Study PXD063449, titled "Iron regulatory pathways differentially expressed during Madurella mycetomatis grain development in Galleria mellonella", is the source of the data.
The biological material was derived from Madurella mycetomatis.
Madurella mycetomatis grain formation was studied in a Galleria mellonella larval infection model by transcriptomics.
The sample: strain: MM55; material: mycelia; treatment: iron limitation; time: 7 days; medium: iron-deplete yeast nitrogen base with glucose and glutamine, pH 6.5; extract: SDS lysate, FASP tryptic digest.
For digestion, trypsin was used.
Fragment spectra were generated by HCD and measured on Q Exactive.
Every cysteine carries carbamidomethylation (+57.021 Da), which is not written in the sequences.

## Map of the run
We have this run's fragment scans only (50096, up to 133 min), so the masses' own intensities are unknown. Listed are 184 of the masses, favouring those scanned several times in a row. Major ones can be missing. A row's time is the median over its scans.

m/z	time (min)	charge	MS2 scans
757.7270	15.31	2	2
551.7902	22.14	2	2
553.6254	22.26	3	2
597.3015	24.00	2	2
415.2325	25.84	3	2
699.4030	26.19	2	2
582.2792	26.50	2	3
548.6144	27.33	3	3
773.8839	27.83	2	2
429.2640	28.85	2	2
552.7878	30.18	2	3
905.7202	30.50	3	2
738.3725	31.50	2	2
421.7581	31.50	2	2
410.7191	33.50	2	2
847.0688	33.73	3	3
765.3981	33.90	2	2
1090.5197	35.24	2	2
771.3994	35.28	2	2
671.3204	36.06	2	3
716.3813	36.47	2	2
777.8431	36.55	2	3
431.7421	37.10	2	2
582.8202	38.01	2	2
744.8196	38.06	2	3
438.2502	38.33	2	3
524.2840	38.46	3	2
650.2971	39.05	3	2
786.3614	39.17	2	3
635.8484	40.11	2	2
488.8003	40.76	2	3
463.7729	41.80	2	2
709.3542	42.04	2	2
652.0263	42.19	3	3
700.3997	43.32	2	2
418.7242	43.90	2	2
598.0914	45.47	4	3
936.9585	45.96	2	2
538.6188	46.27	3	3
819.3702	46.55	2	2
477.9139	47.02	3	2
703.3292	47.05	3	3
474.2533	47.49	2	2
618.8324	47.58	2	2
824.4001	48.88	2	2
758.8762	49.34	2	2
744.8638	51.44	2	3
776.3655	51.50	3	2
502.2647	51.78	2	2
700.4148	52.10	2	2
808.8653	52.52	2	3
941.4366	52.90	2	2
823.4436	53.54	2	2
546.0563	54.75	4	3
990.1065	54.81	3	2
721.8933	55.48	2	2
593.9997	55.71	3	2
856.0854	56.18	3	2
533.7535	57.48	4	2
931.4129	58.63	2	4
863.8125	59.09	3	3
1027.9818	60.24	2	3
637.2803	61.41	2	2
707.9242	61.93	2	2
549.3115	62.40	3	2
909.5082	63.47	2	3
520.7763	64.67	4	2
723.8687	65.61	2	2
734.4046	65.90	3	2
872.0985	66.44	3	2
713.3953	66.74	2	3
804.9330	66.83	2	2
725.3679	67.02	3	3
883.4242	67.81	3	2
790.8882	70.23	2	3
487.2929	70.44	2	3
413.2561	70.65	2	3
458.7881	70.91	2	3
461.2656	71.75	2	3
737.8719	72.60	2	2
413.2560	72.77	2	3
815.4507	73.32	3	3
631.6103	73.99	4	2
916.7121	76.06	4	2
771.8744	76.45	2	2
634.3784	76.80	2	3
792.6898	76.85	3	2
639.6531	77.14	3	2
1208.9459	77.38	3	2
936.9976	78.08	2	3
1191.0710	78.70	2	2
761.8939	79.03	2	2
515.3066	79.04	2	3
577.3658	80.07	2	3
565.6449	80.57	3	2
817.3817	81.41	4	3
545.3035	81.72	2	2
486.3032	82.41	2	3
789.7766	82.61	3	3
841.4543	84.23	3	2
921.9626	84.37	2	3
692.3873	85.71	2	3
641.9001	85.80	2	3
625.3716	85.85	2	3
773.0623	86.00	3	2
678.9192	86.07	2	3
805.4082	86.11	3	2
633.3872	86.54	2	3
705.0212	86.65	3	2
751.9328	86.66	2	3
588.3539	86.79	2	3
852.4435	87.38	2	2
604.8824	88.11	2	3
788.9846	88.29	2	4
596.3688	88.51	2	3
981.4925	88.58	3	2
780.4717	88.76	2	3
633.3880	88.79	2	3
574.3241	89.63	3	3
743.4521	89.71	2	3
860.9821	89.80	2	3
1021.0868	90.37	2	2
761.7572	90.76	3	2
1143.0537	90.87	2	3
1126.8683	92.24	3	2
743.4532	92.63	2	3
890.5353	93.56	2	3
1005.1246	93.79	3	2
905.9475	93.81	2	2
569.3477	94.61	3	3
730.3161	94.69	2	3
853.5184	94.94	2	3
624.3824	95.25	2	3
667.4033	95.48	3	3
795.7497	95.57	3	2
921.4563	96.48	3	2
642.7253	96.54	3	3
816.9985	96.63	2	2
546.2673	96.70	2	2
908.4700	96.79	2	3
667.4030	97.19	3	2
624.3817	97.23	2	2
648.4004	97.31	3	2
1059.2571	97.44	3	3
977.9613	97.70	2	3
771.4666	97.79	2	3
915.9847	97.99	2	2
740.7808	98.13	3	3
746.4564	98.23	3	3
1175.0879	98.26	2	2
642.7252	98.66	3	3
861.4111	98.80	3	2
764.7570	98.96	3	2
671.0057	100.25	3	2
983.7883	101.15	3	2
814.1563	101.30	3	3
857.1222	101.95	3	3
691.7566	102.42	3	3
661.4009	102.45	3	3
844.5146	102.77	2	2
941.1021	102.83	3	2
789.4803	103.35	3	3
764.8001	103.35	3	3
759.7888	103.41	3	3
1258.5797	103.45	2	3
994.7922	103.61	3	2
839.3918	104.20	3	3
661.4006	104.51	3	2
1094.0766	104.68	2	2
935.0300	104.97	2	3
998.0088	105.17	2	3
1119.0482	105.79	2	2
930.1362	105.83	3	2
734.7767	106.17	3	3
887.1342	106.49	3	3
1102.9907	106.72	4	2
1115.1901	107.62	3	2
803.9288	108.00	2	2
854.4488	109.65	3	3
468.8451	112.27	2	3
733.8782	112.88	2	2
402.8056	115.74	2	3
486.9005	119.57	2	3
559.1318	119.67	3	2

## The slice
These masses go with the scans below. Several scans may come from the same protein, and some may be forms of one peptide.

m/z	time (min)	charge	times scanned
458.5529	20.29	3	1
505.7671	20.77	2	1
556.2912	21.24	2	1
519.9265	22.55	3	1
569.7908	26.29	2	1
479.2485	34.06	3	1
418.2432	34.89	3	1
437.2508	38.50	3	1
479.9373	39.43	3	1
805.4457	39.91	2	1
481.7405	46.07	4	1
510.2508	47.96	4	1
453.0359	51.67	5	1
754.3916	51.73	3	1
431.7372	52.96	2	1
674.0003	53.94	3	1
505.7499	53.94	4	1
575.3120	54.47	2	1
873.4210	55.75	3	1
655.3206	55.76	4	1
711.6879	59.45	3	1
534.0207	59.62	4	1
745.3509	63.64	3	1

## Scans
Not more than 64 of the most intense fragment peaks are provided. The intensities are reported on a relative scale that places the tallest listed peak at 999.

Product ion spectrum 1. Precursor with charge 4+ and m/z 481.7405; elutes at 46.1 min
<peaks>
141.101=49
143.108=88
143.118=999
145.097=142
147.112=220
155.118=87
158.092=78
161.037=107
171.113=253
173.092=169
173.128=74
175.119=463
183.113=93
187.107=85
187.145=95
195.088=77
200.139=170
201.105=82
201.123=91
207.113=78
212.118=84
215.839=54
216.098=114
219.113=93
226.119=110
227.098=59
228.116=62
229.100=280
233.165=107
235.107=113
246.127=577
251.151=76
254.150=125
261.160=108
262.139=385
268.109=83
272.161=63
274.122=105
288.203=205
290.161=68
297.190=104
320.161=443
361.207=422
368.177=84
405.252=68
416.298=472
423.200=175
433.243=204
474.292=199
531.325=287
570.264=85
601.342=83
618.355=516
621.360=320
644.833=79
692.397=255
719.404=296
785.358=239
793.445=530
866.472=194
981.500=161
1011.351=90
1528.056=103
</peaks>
Peptide call: CLTNFHGLDFTSDKLR
Posterior probability: 0.99
From: Small ribosomal subunit protein eS1 (RPS1, A0A175WDK0)
Matched peaks: y1-NH3 at 158.09, y1 at 175.12, y3-NH3^2 at 200.14, a2 at 246.13, b2 at 274.12, y2 at 288.20, y3 at 416.30, internal-HGLD at 423.20, y4 at 531.33, y5 at 618.36, y11^2 at 644.83, y6 at 719.40, y7 at 866.47, y8 at 981.50

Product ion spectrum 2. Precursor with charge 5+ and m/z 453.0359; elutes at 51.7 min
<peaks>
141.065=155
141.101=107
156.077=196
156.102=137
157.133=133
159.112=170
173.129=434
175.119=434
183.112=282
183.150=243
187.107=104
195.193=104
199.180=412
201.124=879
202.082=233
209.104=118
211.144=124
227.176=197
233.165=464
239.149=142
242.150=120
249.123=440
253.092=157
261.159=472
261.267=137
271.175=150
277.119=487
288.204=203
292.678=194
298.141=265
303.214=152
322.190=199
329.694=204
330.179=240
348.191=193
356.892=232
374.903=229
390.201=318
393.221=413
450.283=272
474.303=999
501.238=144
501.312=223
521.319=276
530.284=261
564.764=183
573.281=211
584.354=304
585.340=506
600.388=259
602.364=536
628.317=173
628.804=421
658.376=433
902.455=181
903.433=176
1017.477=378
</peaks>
Peptide call: IFEVSLADLQKDEDHAFRK
Posterior probability: 0.99
From: Small ribosomal subunit protein eS1 (RPS1, A0A175WDK0)
Matched peaks: a2 at 233.17, b2 at 261.16, y2 at 303.21, y5^2 at 329.69, b3 at 390.20, y3 at 450.28, y4 at 521.32, y9^2 at 573.28, y10-H2O^2 at 628.32, y10-NH3^2 at 628.80, y5 at 658.38, y7 at 902.46, y8 at 1017.48

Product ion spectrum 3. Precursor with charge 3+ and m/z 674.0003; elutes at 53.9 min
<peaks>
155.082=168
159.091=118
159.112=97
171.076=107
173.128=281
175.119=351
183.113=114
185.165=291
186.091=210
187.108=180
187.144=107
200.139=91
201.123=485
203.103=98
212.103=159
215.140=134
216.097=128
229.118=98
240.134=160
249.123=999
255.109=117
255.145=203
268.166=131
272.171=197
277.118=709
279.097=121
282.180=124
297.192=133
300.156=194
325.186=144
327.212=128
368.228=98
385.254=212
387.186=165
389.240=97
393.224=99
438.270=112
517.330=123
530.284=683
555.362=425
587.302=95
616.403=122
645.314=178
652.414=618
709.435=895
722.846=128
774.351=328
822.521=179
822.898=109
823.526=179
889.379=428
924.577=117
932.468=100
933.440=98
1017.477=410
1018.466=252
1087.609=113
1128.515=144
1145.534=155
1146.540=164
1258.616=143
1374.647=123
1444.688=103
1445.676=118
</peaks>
Peptide call: FEVSLADLQKDEDHAFR
Posterior probability: 0.99
From: Small ribosomal subunit protein eS1 (RPS1, A0A175WDK0)
Matched peaks: y1 at 175.12, a2 at 249.12, b2 at 277.12, internal-LAD at 300.16, internal-SLAD at 387.19, y3 at 393.22, y4 at 530.28, y5 at 645.31, y12^2 at 722.85, y6 at 774.35, y14^2 at 822.90, y7 at 889.38, y8 at 1017.48, y9-NH3 at 1128.52, y9 at 1145.53, y9 iso1 at 1146.54, y10 at 1258.62, y12 at 1444.69

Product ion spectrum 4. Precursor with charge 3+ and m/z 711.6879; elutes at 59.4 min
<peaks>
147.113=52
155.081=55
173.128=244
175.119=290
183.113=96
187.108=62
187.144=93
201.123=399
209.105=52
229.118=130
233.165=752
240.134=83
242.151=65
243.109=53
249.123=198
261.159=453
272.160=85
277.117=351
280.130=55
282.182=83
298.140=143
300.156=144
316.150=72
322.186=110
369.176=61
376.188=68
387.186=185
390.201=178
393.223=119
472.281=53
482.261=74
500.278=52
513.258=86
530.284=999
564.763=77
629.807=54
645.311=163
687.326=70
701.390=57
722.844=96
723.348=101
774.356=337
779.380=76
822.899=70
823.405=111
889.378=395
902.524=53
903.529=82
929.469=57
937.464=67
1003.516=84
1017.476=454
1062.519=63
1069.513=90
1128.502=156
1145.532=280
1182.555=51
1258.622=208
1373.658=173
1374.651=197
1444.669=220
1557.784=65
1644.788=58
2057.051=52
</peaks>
Compared with scan 3, this peptide measures about 113.06 Da heavier. The peaks in common include scan 3's y6, y7, y8, y9, y10, y12, y12^2 and y14^2.
Peptide call: IFEVSLADLQKDEDHAFR
Posterior probability: 0.90
From: Small ribosomal subunit protein eS1 (RPS1, A0A175WDK0)
Matched peaks: internal-SL-CO at 173.13, y1 at 175.12, internal-SL-H2O at 183.11, internal-VS at 187.11, internal-SL at 201.12, internal-HA at 209.11, internal-EV at 229.12, a2 at 233.17, internal-LQ at 242.15, internal-FE-CO at 249.12, b2 at 261.16, internal-SLA at 272.16, internal-FE at 277.12, internal-EVS-H2O at 298.14, internal-LAD at 300.16, internal-EVS at 316.15, y2 at 322.19, internal-FEV at 376.19, internal-SLAD at 387.19, b3 at 390.20, y3 at 393.22, y4-NH3 at 513.26, y4 at 530.28, y9-NH3^2 at 564.76, y10^2 at 629.81, y5 at 645.31, y11^2 at 687.33, y12^2 at 722.84, y12^2 iso1 at 723.35, y6 at 774.36, y13^2 at 779.38, y14^2 at 822.90, y14^2 iso1 at 823.41, y7 at 889.38, y8 at 1017.48, y9-NH3 at 1128.50, y9 at 1145.53, y10 at 1258.62, y11 at 1373.66, y11 iso1 at 1374.65, y12 at 1444.67, y13 at 1557.78, y14 at 1644.79

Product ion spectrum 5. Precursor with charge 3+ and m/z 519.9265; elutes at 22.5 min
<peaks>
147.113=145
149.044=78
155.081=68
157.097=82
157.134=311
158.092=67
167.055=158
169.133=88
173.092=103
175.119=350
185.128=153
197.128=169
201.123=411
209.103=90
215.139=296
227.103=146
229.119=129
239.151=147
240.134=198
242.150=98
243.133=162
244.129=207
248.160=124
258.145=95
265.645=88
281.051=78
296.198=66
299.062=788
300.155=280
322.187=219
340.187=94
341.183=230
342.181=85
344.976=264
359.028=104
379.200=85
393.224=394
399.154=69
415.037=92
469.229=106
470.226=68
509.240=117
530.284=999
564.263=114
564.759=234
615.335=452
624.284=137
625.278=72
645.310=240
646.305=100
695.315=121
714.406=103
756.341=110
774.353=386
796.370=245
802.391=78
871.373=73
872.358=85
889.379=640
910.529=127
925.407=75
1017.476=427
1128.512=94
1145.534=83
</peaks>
Relative to scan 3, the neutral mass is about 462.22 Da lighter. Shared peaks include scan 3's y1, y3, y4, y5, y6, y7, y8 and y9.
Peptide call: LADLQKDEDHAFR
Posterior probability: 0.99
From: Small ribosomal subunit protein eS1 (RPS1, A0A175WDK0)
Matched peaks: a2 at 157.13, y1-NH3 at 158.09, y1 at 175.12, b2 at 185.13, internal-DL-CO at 201.12, internal-HA at 209.10, internal-DL at 229.12, internal-LQ at 242.15, internal-KD at 244.13, y4^2 at 265.65, b3 at 300.16, y2 at 322.19, y3 at 393.22, y8^2 at 509.24, y4 at 530.28, y9-H2O^2 at 564.26, y9-NH3^2 at 564.76, y5 at 645.31, y6-H2O at 756.34, y6 at 774.35, y7-H2O at 871.37, y7-NH3 at 872.36, y7 at 889.38, y8 at 1017.48, y9-NH3 at 1128.51, y9 at 1145.53

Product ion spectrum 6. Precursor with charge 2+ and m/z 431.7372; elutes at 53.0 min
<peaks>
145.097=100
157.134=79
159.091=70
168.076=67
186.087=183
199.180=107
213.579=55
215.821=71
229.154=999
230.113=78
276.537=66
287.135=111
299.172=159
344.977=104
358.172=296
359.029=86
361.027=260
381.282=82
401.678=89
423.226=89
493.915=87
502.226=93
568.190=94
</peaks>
Peptide call: ATQGIYPL
Posterior probability: 0.55
From: Small ribosomal subunit protein eS1 (RPS1, A0A175WDK0), if the peptide is right
Matched peaks: a2 at 145.10, internal-QG at 186.09, y2 at 229.15, internal-TQ at 230.11, internal-TQG at 287.14, internal-QGI at 299.17, b4 at 358.17, precursor-NH3^2 at 423.23

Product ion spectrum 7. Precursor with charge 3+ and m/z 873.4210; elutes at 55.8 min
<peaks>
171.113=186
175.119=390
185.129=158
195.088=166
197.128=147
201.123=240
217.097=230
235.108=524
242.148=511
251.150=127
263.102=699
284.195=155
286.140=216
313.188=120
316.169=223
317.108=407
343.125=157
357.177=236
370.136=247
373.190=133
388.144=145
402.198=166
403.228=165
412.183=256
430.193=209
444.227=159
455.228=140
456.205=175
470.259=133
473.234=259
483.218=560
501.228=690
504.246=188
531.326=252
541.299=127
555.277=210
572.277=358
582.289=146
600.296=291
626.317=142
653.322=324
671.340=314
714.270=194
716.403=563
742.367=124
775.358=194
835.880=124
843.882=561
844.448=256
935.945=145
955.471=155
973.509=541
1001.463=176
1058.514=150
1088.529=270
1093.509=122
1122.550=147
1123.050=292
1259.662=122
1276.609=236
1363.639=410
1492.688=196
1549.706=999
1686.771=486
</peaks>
Peptide call: FDLGALMALHGESSTDEQGQKVER
Posterior probability: 0.99
From: Small ribosomal subunit protein eS1 (RPS1, A0A175WDK0)
Matched peaks: internal-LG at 171.11, y1 at 175.12, internal-AL at 185.13, internal-HG at 195.09, a2 at 235.11, internal-LGA at 242.15, internal-LH at 251.15, b2 at 263.10, internal-DLG at 286.14, internal-ALM at 316.17, internal-DLGA at 357.18, internal-GALM at 373.19, y3 at 403.23, b5 at 504.25, y4 at 531.33, y6 at 716.40, y14^2 at 775.36, y15^2 at 843.88, y7 at 844.45, y17^2 at 935.95, y8 at 973.51, y18^2 at 1001.46, y9 at 1088.53, y20^2 at 1093.51, y11 at 1276.61, y12 at 1363.64, y13 at 1492.69, y14 at 1549.71, y15 at 1686.77

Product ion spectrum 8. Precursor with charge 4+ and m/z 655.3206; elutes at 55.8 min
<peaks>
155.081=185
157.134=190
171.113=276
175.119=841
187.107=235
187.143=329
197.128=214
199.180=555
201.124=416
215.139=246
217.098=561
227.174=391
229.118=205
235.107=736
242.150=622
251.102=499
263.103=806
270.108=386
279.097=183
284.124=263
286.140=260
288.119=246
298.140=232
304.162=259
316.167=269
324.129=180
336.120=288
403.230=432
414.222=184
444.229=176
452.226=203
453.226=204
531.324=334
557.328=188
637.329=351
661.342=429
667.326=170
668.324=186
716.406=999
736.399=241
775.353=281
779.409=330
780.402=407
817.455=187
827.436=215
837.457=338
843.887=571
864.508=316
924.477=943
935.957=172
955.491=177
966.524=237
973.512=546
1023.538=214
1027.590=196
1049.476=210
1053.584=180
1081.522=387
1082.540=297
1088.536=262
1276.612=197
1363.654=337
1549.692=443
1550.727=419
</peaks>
The same neutral mass as scan 7, in a different charge state and at about the same time. Shared peaks include scan 7's y6, y8, y9, y11, y12, y14^2, y15^2 and y17^2.
Peptide call: FDLGALMALHGESSTDEQGQKVER
Posterior probability: 0.99
From: Small ribosomal subunit protein eS1 (RPS1, A0A175WDK0)
Matched peaks: y1 at 175.12, a2 at 235.11, internal-LGA at 242.15, b2 at 263.10, internal-DLG at 286.14, y2 at 304.16, internal-ALM at 316.17, internal-HGE at 324.13, y3 at 403.23, y7-NH3^2 at 414.22, internal-MALH at 453.23, y4 at 531.32, y6 at 716.41, y14^2 at 775.35, y7-NH3 at 827.44, y15^2 at 843.89, y17^2 at 935.96, y8-H2O at 955.49, y8 at 973.51, y9 at 1088.54, y11 at 1276.61, y12 at 1363.65

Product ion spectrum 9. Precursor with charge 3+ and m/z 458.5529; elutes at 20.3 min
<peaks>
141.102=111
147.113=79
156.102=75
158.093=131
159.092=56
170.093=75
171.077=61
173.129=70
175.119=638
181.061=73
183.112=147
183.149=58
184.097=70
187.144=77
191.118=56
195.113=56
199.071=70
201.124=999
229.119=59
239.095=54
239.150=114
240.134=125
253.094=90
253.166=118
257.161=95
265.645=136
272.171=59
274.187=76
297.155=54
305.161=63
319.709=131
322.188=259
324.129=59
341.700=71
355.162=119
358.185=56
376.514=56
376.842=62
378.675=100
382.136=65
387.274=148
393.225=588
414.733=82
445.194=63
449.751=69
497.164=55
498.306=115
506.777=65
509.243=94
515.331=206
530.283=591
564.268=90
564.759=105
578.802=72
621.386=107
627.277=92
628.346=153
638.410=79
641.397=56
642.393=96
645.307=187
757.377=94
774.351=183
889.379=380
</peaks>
Relative to scan 5, the neutral mass is about 184.12 Da lighter. Shared peaks include scan 5's y2, y3, y4, y4^2, y5, y6, y7 and y8^2.
Peptide call: DLQKDEDHAFR
Posterior probability: 0.99
From: Small ribosomal subunit protein eS1 (RPS1, A0A175WDK0)
Matched peaks: y1-NH3 at 158.09, y1 at 175.12, a2 at 201.12, b2 at 229.12, internal-DH at 253.09, internal-QK at 257.16, y4^2 at 265.65, y2-NH3 at 305.16, y2 at 322.19, internal-DHA at 324.13, y6-H2O^2 at 378.68, internal-EDH at 382.14, y3 at 393.23, y7^2 at 445.19, internal-DEDH at 497.16, y8^2 at 509.24, y4 at 530.28, y9-H2O^2 at 564.27, y9-NH3^2 at 564.76, y5 at 645.31, y6 at 774.35, y7 at 889.38

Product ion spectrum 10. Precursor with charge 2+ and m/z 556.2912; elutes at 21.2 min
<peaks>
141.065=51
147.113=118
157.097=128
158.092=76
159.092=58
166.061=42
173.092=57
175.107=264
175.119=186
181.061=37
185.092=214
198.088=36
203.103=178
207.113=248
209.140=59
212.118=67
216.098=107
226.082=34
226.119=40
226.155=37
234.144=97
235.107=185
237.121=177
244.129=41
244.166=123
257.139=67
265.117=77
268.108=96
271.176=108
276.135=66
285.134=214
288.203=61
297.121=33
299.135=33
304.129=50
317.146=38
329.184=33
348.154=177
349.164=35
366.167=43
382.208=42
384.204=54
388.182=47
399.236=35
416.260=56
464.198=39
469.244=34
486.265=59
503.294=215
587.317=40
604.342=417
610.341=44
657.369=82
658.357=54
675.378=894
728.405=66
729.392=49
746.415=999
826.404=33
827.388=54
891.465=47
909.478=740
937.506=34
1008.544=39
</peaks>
Peptide call: TTYAATSQIR
Posterior probability: 0.99
From: Small ribosomal subunit protein eS1 (RPS1, A0A175WDK0)
Matched peaks: y1-NH3 at 158.09, internal-AT at 173.09, a2 at 175.11, y1 at 175.12, b2-H2O at 185.09, internal-SQ-H2O at 198.09, b2 at 203.10, internal-YA-CO at 207.11, internal-SQ at 216.10, internal-AAT-H2O at 226.12, internal-YA at 235.11, internal-TY-CO at 237.12, internal-AAT at 244.13, internal-TY at 265.12, y2-NH3 at 271.18, y2 at 288.20, internal-TSQ-H2O at 299.14, internal-TSQ at 317.15, y6-H2O^2 at 329.18, b3-H2O at 348.15, b3 at 366.17, internal-ATSQ at 388.18, y3-NH3 at 399.24, y3 at 416.26, y4-NH3 at 486.27, y4 at 503.29, y5-NH3 at 587.32, y5 at 604.34, y6-H2O at 657.37, y6-NH3 at 658.36, y6 at 675.38, y7-H2O at 728.41, y7-NH3 at 729.39, y7 at 746.42, y8-H2O at 891.47, y8 at 909.48

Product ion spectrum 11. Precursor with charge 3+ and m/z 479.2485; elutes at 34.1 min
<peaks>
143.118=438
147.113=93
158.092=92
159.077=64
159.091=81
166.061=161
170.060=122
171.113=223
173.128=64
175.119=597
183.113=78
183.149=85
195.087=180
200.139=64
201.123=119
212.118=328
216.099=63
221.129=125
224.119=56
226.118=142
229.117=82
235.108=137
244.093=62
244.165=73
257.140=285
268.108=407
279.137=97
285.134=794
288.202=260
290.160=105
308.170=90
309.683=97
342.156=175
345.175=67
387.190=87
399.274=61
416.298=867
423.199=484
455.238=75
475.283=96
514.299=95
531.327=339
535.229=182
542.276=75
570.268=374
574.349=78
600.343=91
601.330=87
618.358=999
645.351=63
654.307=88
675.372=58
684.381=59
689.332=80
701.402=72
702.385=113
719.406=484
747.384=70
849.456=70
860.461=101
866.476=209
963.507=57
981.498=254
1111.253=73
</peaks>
Compared with scan 1, the neutral mass is about 488.21 Da lighter. Recurring here: scan 1's y1, y2, y3, y4, y5, y6, y7 and y8.
Peptide call: FHGLDFTSDKLR
Posterior probability: 0.99
From: Small ribosomal subunit protein eS1 (RPS1, A0A175WDK0)
Matched peaks: internal-GL-CO at 143.12, y1-NH3 at 158.09, internal-GL at 171.11, y1 at 175.12, internal-HG at 195.09, y3-NH3^2 at 200.14, internal-LD-CO at 201.12, internal-LD at 229.12, a2 at 257.14, b2 at 285.13, y2 at 288.20, internal-HGL at 308.17, y5^2 at 309.68, b3 at 342.16, y3-NH3 at 399.27, y3 at 416.30, internal-HGLD at 423.20, b4 at 455.24, y4-NH3 at 514.30, y4 at 531.33, a5 at 542.28, b5 at 570.27, y5-H2O at 600.34, y5-NH3 at 601.33, y5 at 618.36, y6-H2O at 701.40, y6-NH3 at 702.39, y6 at 719.41, y7-NH3 at 849.46, y7 at 866.48, y8 at 981.50

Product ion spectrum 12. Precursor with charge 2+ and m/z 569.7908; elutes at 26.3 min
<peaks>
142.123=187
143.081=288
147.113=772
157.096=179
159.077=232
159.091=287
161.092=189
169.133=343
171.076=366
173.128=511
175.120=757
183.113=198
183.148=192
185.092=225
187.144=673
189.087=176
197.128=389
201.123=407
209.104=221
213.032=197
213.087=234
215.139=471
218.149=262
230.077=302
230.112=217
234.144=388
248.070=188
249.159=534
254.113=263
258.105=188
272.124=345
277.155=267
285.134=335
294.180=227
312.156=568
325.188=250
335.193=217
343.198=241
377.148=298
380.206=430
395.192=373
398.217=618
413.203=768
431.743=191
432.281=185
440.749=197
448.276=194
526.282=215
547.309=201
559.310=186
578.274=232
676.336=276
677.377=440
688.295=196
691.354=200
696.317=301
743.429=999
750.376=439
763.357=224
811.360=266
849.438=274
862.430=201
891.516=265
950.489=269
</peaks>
Peptide call: SCTLTQLTSK
Posterior probability: 0.90
From: Small ribosomal subunit protein eS1 (RPS1, A0A175WDK0)
Matched peaks: y1 at 147.11, y2 at 234.14, b2 at 248.07, y3 at 335.19, y4 at 448.28, y9^2 at 526.28, y5-NH3 at 559.31, y6 at 677.38, y8 at 891.52

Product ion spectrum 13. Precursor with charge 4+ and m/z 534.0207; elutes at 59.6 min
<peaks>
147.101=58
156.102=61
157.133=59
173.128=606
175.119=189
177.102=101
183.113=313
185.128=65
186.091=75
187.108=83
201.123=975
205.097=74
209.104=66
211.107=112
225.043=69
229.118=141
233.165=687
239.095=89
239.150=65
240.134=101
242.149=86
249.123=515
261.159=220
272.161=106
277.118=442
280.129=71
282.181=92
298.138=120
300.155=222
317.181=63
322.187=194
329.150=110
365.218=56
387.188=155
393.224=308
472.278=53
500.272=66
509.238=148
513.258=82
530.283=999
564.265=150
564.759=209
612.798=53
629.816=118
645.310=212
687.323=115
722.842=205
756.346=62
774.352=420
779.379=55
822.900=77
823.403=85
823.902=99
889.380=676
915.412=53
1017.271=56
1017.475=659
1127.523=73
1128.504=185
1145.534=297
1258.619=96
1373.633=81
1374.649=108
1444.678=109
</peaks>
The same neutral mass as scan 4, at another charge and at about the same time. Recurring here: scan 4's y10, y10^2, y11, y11^2, y12, y12^2, y13^2 and y14^2.
Peptide call: IFEVSLADLQKDEDHAFR
Posterior probability: 0.99
From: Small ribosomal subunit protein eS1 (RPS1, A0A175WDK0)
Matched peaks: internal-LA-CO at 157.13, internal-SL-CO at 173.13, y1 at 175.12, internal-SL-H2O at 183.11, internal-LA at 185.13, internal-VS at 187.11, internal-SL at 201.12, internal-HA at 209.10, internal-EV-H2O at 211.11, internal-EV at 229.12, a2 at 233.17, internal-LQ at 242.15, internal-FE-CO at 249.12, b2 at 261.16, internal-SLA at 272.16, internal-FE at 277.12, internal-LAD at 300.16, y2 at 322.19, internal-SLAD at 387.19, y3 at 393.22, y8^2 at 509.24, y4-NH3 at 513.26, y4 at 530.28, y9-H2O^2 at 564.27, y9-NH3^2 at 564.76, y10^2 at 629.82, y5 at 645.31, y11^2 at 687.32, y12^2 at 722.84, y6-H2O at 756.35, y6 at 774.35, y13^2 at 779.38, y14^2 at 822.90, y14^2 iso1 at 823.40, y14^2 iso2 at 823.90, y7 at 889.38, y8 at 1017.48, y9-H2O at 1127.52, y9-NH3 at 1128.50, y9 at 1145.53, y10 at 1258.62, y11 at 1373.63, y11 iso1 at 1374.65, y12 at 1444.68

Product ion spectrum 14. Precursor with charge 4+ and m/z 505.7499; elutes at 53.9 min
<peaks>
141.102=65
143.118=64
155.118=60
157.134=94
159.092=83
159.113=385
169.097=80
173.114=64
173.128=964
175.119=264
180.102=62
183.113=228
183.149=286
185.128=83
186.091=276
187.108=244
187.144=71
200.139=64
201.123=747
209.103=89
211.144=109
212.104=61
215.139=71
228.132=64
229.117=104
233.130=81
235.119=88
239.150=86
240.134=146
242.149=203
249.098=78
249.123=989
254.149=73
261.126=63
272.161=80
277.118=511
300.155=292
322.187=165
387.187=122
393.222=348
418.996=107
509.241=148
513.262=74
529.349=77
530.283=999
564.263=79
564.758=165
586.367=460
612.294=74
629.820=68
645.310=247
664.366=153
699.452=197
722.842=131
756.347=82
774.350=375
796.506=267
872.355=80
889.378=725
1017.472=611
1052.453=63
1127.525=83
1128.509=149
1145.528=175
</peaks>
The same neutral mass as scan 3, at another charge and at about the same time. Recurring here: scan 3's y3, y4, y5, y6, y7, y8, y9 and y12^2.
Peptide call: FEVSLADLQKDEDHAFR
Posterior probability: 0.99
From: Small ribosomal subunit protein eS1 (RPS1, A0A175WDK0)
Matched peaks: internal-LA-CO at 157.13, internal-VS-CO at 159.11, internal-VS-H2O at 169.10, internal-SL-CO at 173.13, y1 at 175.12, internal-SL-H2O at 183.11, internal-LA at 185.13, internal-VS at 187.11, internal-SL at 201.12, internal-HA at 209.10, internal-EV at 229.12, internal-LQ at 242.15, a2 at 249.12, internal-SLA-H2O at 254.15, internal-SLA at 272.16, b2 at 277.12, internal-LAD at 300.16, y2 at 322.19, internal-SLAD at 387.19, y3 at 393.22, y8^2 at 509.24, y4-NH3 at 513.26, y4 at 530.28, y9-H2O^2 at 564.26, y9-NH3^2 at 564.76, y5 at 645.31, y12^2 at 722.84, y6-H2O at 756.35, y6 at 774.35, y7-NH3 at 872.36, y7 at 889.38, y8 at 1017.47, y9-H2O at 1127.53, y9-NH3 at 1128.51, y9 at 1145.53

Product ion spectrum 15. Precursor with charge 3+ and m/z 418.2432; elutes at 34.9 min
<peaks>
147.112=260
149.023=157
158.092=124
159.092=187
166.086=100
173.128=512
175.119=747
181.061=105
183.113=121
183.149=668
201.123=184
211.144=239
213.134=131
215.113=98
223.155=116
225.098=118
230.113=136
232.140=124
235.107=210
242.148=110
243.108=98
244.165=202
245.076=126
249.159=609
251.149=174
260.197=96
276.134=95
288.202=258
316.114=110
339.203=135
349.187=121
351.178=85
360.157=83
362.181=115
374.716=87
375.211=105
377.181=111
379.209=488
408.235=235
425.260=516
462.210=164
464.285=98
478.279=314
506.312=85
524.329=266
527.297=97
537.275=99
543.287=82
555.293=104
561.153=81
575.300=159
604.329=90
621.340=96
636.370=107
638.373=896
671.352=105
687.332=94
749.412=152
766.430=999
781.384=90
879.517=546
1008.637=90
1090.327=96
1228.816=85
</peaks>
Peptide call: IYPLQNVHIR
Posterior probability: 0.98
From: Small ribosomal subunit protein eS1 (RPS1, A0A175WDK0)
Matched peaks: y1-NH3 at 158.09, y1 at 175.12, internal-PL-CO at 183.15, internal-PL at 211.14, y3^2 at 213.13, internal-QN-CO at 215.11, internal-HI-CO at 223.16, internal-LQ at 242.15, internal-QN at 243.11, a2 at 249.16, internal-HI at 251.15, y2 at 288.20, internal-PLQ at 339.20, internal-NVH at 351.18, y3-NH3 at 408.24, y3 at 425.26, y4 at 524.33, y5-NH3 at 621.34, y5 at 638.37, y6 at 766.43, y7 at 879.52

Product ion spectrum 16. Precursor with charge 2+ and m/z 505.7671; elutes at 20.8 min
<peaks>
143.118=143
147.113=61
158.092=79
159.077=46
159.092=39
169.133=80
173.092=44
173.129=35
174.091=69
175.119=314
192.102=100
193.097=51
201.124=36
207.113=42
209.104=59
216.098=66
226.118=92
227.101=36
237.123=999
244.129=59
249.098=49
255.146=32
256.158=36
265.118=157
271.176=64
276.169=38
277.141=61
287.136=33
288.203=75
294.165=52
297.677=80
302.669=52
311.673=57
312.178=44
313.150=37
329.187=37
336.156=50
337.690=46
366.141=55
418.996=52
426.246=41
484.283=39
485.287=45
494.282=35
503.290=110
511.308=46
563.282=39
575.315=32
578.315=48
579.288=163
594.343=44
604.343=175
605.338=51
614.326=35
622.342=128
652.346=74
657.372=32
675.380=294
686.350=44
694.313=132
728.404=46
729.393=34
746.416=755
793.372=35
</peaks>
Relative to scan 10, the neutral mass is about 101.05 Da lighter. The peaks in common include that scan's y1, y2, y4, y5, y6 and y7. Moved by the same mass: that scan's b3 to 265.12 (b2 here).
Peptide call: TYAATSQIR
Posterior probability: 0.99
From: Small ribosomal subunit protein eS1 (RPS1, A0A175WDK0)
Matched peaks: y1-NH3 at 158.09, internal-AT at 173.09, y1 at 175.12, internal-SQ at 216.10, internal-AAT-H2O at 226.12, a2 at 237.12, internal-AAT at 244.13, b2 at 265.12, y2-NH3 at 271.18, y2 at 288.20, y5-NH3^2 at 294.17, y6-H2O^2 at 329.19, b3 at 336.16, y4-H2O at 485.29, y4 at 503.29, y5 at 604.34, y6-H2O at 657.37, y6 at 675.38, y7-H2O at 728.40, y7-NH3 at 729.39, y7 at 746.42

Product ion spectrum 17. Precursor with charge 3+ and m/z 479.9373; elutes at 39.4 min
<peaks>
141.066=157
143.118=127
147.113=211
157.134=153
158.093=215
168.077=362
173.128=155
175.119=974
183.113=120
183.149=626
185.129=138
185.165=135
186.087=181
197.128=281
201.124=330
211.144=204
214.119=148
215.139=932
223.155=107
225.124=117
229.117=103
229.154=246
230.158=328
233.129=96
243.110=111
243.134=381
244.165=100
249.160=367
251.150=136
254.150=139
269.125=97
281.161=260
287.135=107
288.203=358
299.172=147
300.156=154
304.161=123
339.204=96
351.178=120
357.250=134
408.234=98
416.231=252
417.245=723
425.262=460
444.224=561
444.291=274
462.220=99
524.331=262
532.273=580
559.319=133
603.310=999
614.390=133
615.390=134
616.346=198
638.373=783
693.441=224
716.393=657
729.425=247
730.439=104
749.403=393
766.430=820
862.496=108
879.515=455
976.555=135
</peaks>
Against scan 15, the neutral mass is about 185.08 Da heavier. Recurring here: that scan's y1, y2, y3, y4, y5, y6 and y7.
Peptide call: QGIYPLQNVHIR
Posterior probability: 0.99
From: Small ribosomal subunit protein eS1 (RPS1, A0A175WDK0)
Matched peaks: a2 at 158.09, b2-H2O at 168.08, y1 at 175.12, b2 at 186.09, b3-H2O at 281.16, y2 at 288.20, b3 at 299.17, internal-PLQ at 339.20, internal-NVH at 351.18, y3-NH3 at 408.23, y3 at 425.26, b4-H2O at 444.22, y4 at 524.33, y5 at 638.37, y6-NH3 at 749.40, y6 at 766.43, y7-NH3 at 862.50, y7 at 879.52

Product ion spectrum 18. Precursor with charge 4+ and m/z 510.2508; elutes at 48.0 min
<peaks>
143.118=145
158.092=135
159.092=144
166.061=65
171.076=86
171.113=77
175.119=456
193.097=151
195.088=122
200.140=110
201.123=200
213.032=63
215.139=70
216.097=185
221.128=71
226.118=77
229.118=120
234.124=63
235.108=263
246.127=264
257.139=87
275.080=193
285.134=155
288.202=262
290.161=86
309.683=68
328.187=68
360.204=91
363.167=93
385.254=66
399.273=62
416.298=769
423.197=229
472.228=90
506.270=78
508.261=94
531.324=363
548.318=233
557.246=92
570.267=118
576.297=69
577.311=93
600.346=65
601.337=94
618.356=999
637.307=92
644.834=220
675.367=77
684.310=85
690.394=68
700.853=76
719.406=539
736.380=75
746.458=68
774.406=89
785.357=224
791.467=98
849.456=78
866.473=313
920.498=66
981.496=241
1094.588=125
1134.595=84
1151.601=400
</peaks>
Against scan 1, the neutral mass is about 114.04 Da heavier. The peaks in common include that scan's y2, y3, y4, y5, y6, y7, y8 and y11^2.
Peptide call: NCLTNFHGLDFTSDKLR
Posterior probability: 0.99
From: Small ribosomal subunit protein eS1 (RPS1, A0A175WDK0)
Matched peaks: internal-GL-CO at 143.12, y1-NH3 at 158.09, internal-GL at 171.11, y1 at 175.12, internal-HG at 195.09, y3-NH3^2 at 200.14, internal-LD-CO at 201.12, internal-LT at 215.14, internal-TN at 216.10, internal-LD at 229.12, internal-FH-CO at 257.14, b2 at 275.08, internal-FH at 285.13, y2 at 288.20, y5^2 at 309.68, y6^2 at 360.20, internal-TNF at 363.17, y3-NH3 at 399.27, y3 at 416.30, internal-HGLD at 423.20, y4 at 531.32, y10^2 at 576.30, y5-H2O at 600.35, y5-NH3 at 601.34, y5 at 618.36, y11^2 at 644.83, y6 at 719.41, y7-NH3 at 849.46, y7 at 866.47, y8 at 981.50, y9 at 1094.59, y10 at 1151.60

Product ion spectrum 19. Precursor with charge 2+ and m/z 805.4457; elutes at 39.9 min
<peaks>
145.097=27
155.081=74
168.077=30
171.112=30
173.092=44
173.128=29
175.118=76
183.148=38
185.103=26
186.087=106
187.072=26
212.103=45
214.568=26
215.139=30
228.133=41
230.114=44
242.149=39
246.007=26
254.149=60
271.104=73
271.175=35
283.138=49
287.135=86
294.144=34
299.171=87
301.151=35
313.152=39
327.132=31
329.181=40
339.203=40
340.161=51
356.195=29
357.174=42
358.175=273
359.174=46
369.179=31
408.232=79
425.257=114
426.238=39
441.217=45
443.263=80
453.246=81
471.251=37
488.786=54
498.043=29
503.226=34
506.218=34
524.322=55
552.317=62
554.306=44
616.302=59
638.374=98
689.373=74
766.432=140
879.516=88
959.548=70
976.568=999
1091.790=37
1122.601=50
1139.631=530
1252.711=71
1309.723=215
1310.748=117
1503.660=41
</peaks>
Relative to scan 17, this peptide measures about 172.09 Da heavier. Recurring here: scan 17's y1, y3, y4, y5, y6 and y7. Shifted by that mass: scan 17's b2 to 358.18 (b4 here), b3 to 471.25 (b5 here).
Peptide call: ATQGIYPLQNVHIR
Posterior probability: 0.99
From: Small ribosomal subunit protein eS1 (RPS1, A0A175WDK0)
Matched peaks: a2 at 145.10, b2-H2O at 155.08, internal-GI at 171.11, b2 at 173.09, y1 at 175.12, internal-QG at 186.09, internal-TQ-H2O at 212.10, internal-TQ at 230.11, internal-LQ at 242.15, y2-NH3 at 271.18, b3-H2O at 283.14, internal-TQG at 287.14, internal-QGI at 299.17, b3 at 301.15, internal-PLQ at 339.20, b4-H2O at 340.16, b4 at 358.18, y3-NH3 at 408.23, y3 at 425.26, a5 at 443.26, b5-H2O at 453.25, b5 at 471.25, y8^2 at 488.79, y4 at 524.32, internal-PLQNV at 552.32, b6-H2O at 616.30, y5 at 638.37, internal-PLQNVH at 689.37, y6 at 766.43, y7 at 879.52, y8-NH3 at 959.55, y8 at 976.57, y9-NH3 at 1122.60, y9 at 1139.63, y10 at 1252.71, y11 at 1309.72

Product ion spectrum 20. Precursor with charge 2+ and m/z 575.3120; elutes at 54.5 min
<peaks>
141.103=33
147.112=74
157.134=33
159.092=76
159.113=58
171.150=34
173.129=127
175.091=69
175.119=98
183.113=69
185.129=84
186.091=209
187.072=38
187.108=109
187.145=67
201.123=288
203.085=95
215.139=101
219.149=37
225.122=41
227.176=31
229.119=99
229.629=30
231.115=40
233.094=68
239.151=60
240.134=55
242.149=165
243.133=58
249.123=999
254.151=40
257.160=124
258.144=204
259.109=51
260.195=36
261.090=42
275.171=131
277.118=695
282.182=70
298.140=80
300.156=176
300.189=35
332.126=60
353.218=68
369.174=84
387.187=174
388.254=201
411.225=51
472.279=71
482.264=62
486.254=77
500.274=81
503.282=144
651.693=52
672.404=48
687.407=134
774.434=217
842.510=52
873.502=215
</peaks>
Relative to scan 14, this peptide measures about 870.36 Da lighter. The peaks in common include scan 14's b2. Shifted by that mass: that scan's y8 to 147.11 (y1 here), y9 to 275.17 (y2 here).
Peptide call: FEVSLADLQK
Posterior probability: 0.99
From: Small ribosomal subunit protein eS1 (RPS1, A0A175WDK0)
Matched peaks: y1 at 147.11, internal-LA-CO at 157.13, internal-VS-CO at 159.11, internal-SL-CO at 173.13, internal-SL-H2O at 183.11, internal-LA at 185.13, internal-AD at 187.07, internal-VS at 187.11, internal-SL at 201.12, internal-EV at 229.12, internal-LQ at 242.15, a2 at 249.12, y2-H2O at 257.16, y2-NH3 at 258.14, b2-H2O at 259.11, y2 at 275.17, b2 at 277.12, internal-VSL-H2O at 282.18, internal-LAD at 300.16, internal-VSL at 300.19, internal-SLAD at 387.19, y3 at 388.25, y4-NH3 at 486.25, y4 at 503.28, y6 at 687.41, y7 at 774.43, y8 at 873.50

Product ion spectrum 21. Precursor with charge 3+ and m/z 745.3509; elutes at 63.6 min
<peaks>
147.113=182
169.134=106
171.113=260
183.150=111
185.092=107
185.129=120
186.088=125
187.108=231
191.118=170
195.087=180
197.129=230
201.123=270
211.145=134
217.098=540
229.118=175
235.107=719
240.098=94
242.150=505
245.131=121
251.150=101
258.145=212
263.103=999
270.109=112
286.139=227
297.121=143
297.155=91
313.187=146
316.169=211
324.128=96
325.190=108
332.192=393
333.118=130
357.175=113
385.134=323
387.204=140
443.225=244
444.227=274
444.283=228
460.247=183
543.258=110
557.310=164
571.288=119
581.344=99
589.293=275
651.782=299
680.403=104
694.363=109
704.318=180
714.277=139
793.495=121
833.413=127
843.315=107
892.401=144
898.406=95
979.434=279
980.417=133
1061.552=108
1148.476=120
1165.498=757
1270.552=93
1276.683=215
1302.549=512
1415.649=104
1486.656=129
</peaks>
Against scan 7, the neutral mass is about 384.21 Da lighter. The peaks in common include that scan's b2. Moved by the same mass: scan 7's y4 to 147.11 (y1 here), y6 to 332.19 (y3 here), y7 to 460.25 (y4 here), y8 to 589.29 (y5 here), y9 to 704.32 (y6 here).
Peptide call: FDLGALMALHGESSTDEQGQK
Posterior probability: 0.99
From: Small ribosomal subunit protein eS1 (RPS1, A0A175WDK0)
Matched peaks: y1 at 147.11, internal-LG at 171.11, internal-AL at 185.13, internal-QG at 186.09, internal-HG at 195.09, internal-DL-CO at 201.12, internal-DL at 229.12, a2 at 235.11, internal-LGA at 242.15, internal-LM at 245.13, internal-LH at 251.15, y2-NH3 at 258.15, b2 at 263.10, internal-DLG at 286.14, internal-ALM at 316.17, internal-HGE at 324.13, y3 at 332.19, internal-DLGA at 357.18, internal-ALMA at 387.20, y4-NH3 at 443.23, y4 at 460.25, y5-H2O at 571.29, y5 at 589.29, y12^2 at 651.78, y6 at 704.32, y8 at 892.40, y9 at 979.43, y11-NH3 at 1148.48, y11 at 1165.50, y12 at 1302.55, y13 at 1415.65, y14 at 1486.66

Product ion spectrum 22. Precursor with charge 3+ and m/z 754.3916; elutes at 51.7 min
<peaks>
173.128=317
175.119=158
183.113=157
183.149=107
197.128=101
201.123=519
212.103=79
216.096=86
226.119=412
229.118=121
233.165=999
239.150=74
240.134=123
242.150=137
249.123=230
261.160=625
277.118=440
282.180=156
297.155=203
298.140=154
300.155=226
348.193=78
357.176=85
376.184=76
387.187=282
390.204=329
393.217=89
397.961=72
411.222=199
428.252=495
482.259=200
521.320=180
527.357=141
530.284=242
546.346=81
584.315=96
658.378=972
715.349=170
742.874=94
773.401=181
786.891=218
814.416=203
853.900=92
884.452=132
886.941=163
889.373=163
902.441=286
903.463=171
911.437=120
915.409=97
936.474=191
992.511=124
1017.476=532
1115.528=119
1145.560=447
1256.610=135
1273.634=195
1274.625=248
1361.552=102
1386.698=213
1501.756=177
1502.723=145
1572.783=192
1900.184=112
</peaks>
The same neutral mass as scan 2, at another charge and at about the same time. Shared peaks include scan 2's b2, b3, y4, y5, y7 and y8.
Peptide call: IFEVSLADLQKDEDHAFRK
Posterior probability: 0.99
From: Small ribosomal subunit protein eS1 (RPS1, A0A175WDK0)
Matched peaks: internal-SL-CO at 173.13, internal-SL-H2O at 183.11, internal-SL at 201.12, internal-EV at 229.12, a2 at 233.17, internal-LQ at 242.15, internal-FE-CO at 249.12, b2 at 261.16, internal-FE at 277.12, internal-LAD at 300.16, internal-DLQ at 357.18, internal-FEV at 376.18, internal-SLAD at 387.19, b3 at 390.20, y4 at 521.32, y5 at 658.38, y12-NH3^2 at 742.87, y6 at 773.40, y13^2 at 786.89, y7-H2O at 884.45, y15^2 at 886.94, y7 at 902.44, y16^2 at 936.47, y17-NH3^2 at 992.51, y8 at 1017.48, y9 at 1145.56, y10-NH3 at 1256.61, y10 at 1273.63, y11 at 1386.70, y12 at 1501.76, y13 at 1572.78

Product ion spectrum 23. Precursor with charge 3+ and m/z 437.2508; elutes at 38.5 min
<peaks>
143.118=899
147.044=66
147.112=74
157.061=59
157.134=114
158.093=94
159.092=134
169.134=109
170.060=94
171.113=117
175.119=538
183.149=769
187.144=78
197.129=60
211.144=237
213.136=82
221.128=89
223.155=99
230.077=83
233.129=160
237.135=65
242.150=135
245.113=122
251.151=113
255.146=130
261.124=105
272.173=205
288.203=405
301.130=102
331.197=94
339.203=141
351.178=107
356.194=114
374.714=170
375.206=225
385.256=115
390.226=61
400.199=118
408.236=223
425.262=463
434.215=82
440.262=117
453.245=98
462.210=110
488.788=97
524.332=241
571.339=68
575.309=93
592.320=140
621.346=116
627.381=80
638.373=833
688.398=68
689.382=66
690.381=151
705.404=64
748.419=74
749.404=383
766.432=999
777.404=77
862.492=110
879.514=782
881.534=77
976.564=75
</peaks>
Against scan 15, the neutral mass is about 57.02 Da heavier. The peaks in common include that scan's y1, y2, y3, y3^2, y4, y5, y6 and y7.
Peptide call: GIYPLQNVHIR
Posterior probability: 0.99
From: Small ribosomal subunit protein eS1 (RPS1, A0A175WDK0)
Matched peaks: a2 at 143.12, y1-NH3 at 158.09, b2 at 171.11, y1 at 175.12, internal-PL-CO at 183.15, internal-PL at 211.14, y3^2 at 213.14, internal-HI-CO at 223.16, internal-YP-CO at 233.13, internal-VH at 237.14, internal-LQ at 242.15, internal-HI at 251.15, internal-YP at 261.12, y2 at 288.20, internal-PLQ at 339.20, internal-NVH at 351.18, internal-LQN at 356.19, y6-NH3^2 at 375.21, y3-NH3 at 408.24, y3 at 425.26, y7^2 at 440.26, internal-PLQN at 453.25, y8^2 at 488.79, y4 at 524.33, y5-NH3 at 621.35, y5 at 638.37, y6-NH3 at 749.40, y6 at 766.43, y7-NH3 at 862.49, y7 at 879.51, y8 at 976.56

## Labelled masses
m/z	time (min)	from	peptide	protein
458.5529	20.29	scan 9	DLQKDEDHAFR	RPS1
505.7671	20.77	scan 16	TYAATSQIR	RPS1
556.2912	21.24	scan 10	TTYAATSQIR	RPS1
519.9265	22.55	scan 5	LADLQKDEDHAFR	RPS1
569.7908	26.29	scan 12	SCTLTQLTSK	RPS1
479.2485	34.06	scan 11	FHGLDFTSDKLR	RPS1
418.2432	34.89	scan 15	IYPLQNVHIR	RPS1
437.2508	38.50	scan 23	GIYPLQNVHIR	RPS1
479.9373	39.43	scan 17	QGIYPLQNVHIR	RPS1
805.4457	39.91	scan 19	ATQGIYPLQNVHIR	RPS1
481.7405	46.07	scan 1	CLTNFHGLDFTSDKLR	RPS1
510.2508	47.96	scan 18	NCLTNFHGLDFTSDKLR	RPS1
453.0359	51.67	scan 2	IFEVSLADLQKDEDHAFRK	RPS1
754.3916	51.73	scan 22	IFEVSLADLQKDEDHAFRK	RPS1
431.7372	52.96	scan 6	ATQGIYPL (uncertain)	RPS1, if the peptide is right
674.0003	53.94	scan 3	FEVSLADLQKDEDHAFR	RPS1
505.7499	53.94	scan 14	FEVSLADLQKDEDHAFR	RPS1
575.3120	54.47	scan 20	FEVSLADLQK	RPS1
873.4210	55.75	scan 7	FDLGALMALHGESSTDEQGQKVER	RPS1
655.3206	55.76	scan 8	FDLGALMALHGESSTDEQGQKVER	RPS1
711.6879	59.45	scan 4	IFEVSLADLQKDEDHAFR	RPS1
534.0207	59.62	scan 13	IFEVSLADLQKDEDHAFR	RPS1
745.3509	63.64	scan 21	FDLGALMALHGESSTDEQGQK	RPS1

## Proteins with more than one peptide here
- Scans 1, 2, 3, 4, 5, 7, 8, 9, 10, 11, 12, 13, 14, 15, 16, 17, 18, 19, 20, 21, 22 and 23: 18 peptides of Small ribosomal subunit protein eS1 (RPS1, A0A175WDK0). These scans cover residues 65-83, 95-111, 153-162, 178-187, 200-213 and 223-246 of its 256 residues. Scan 6 may belong here too.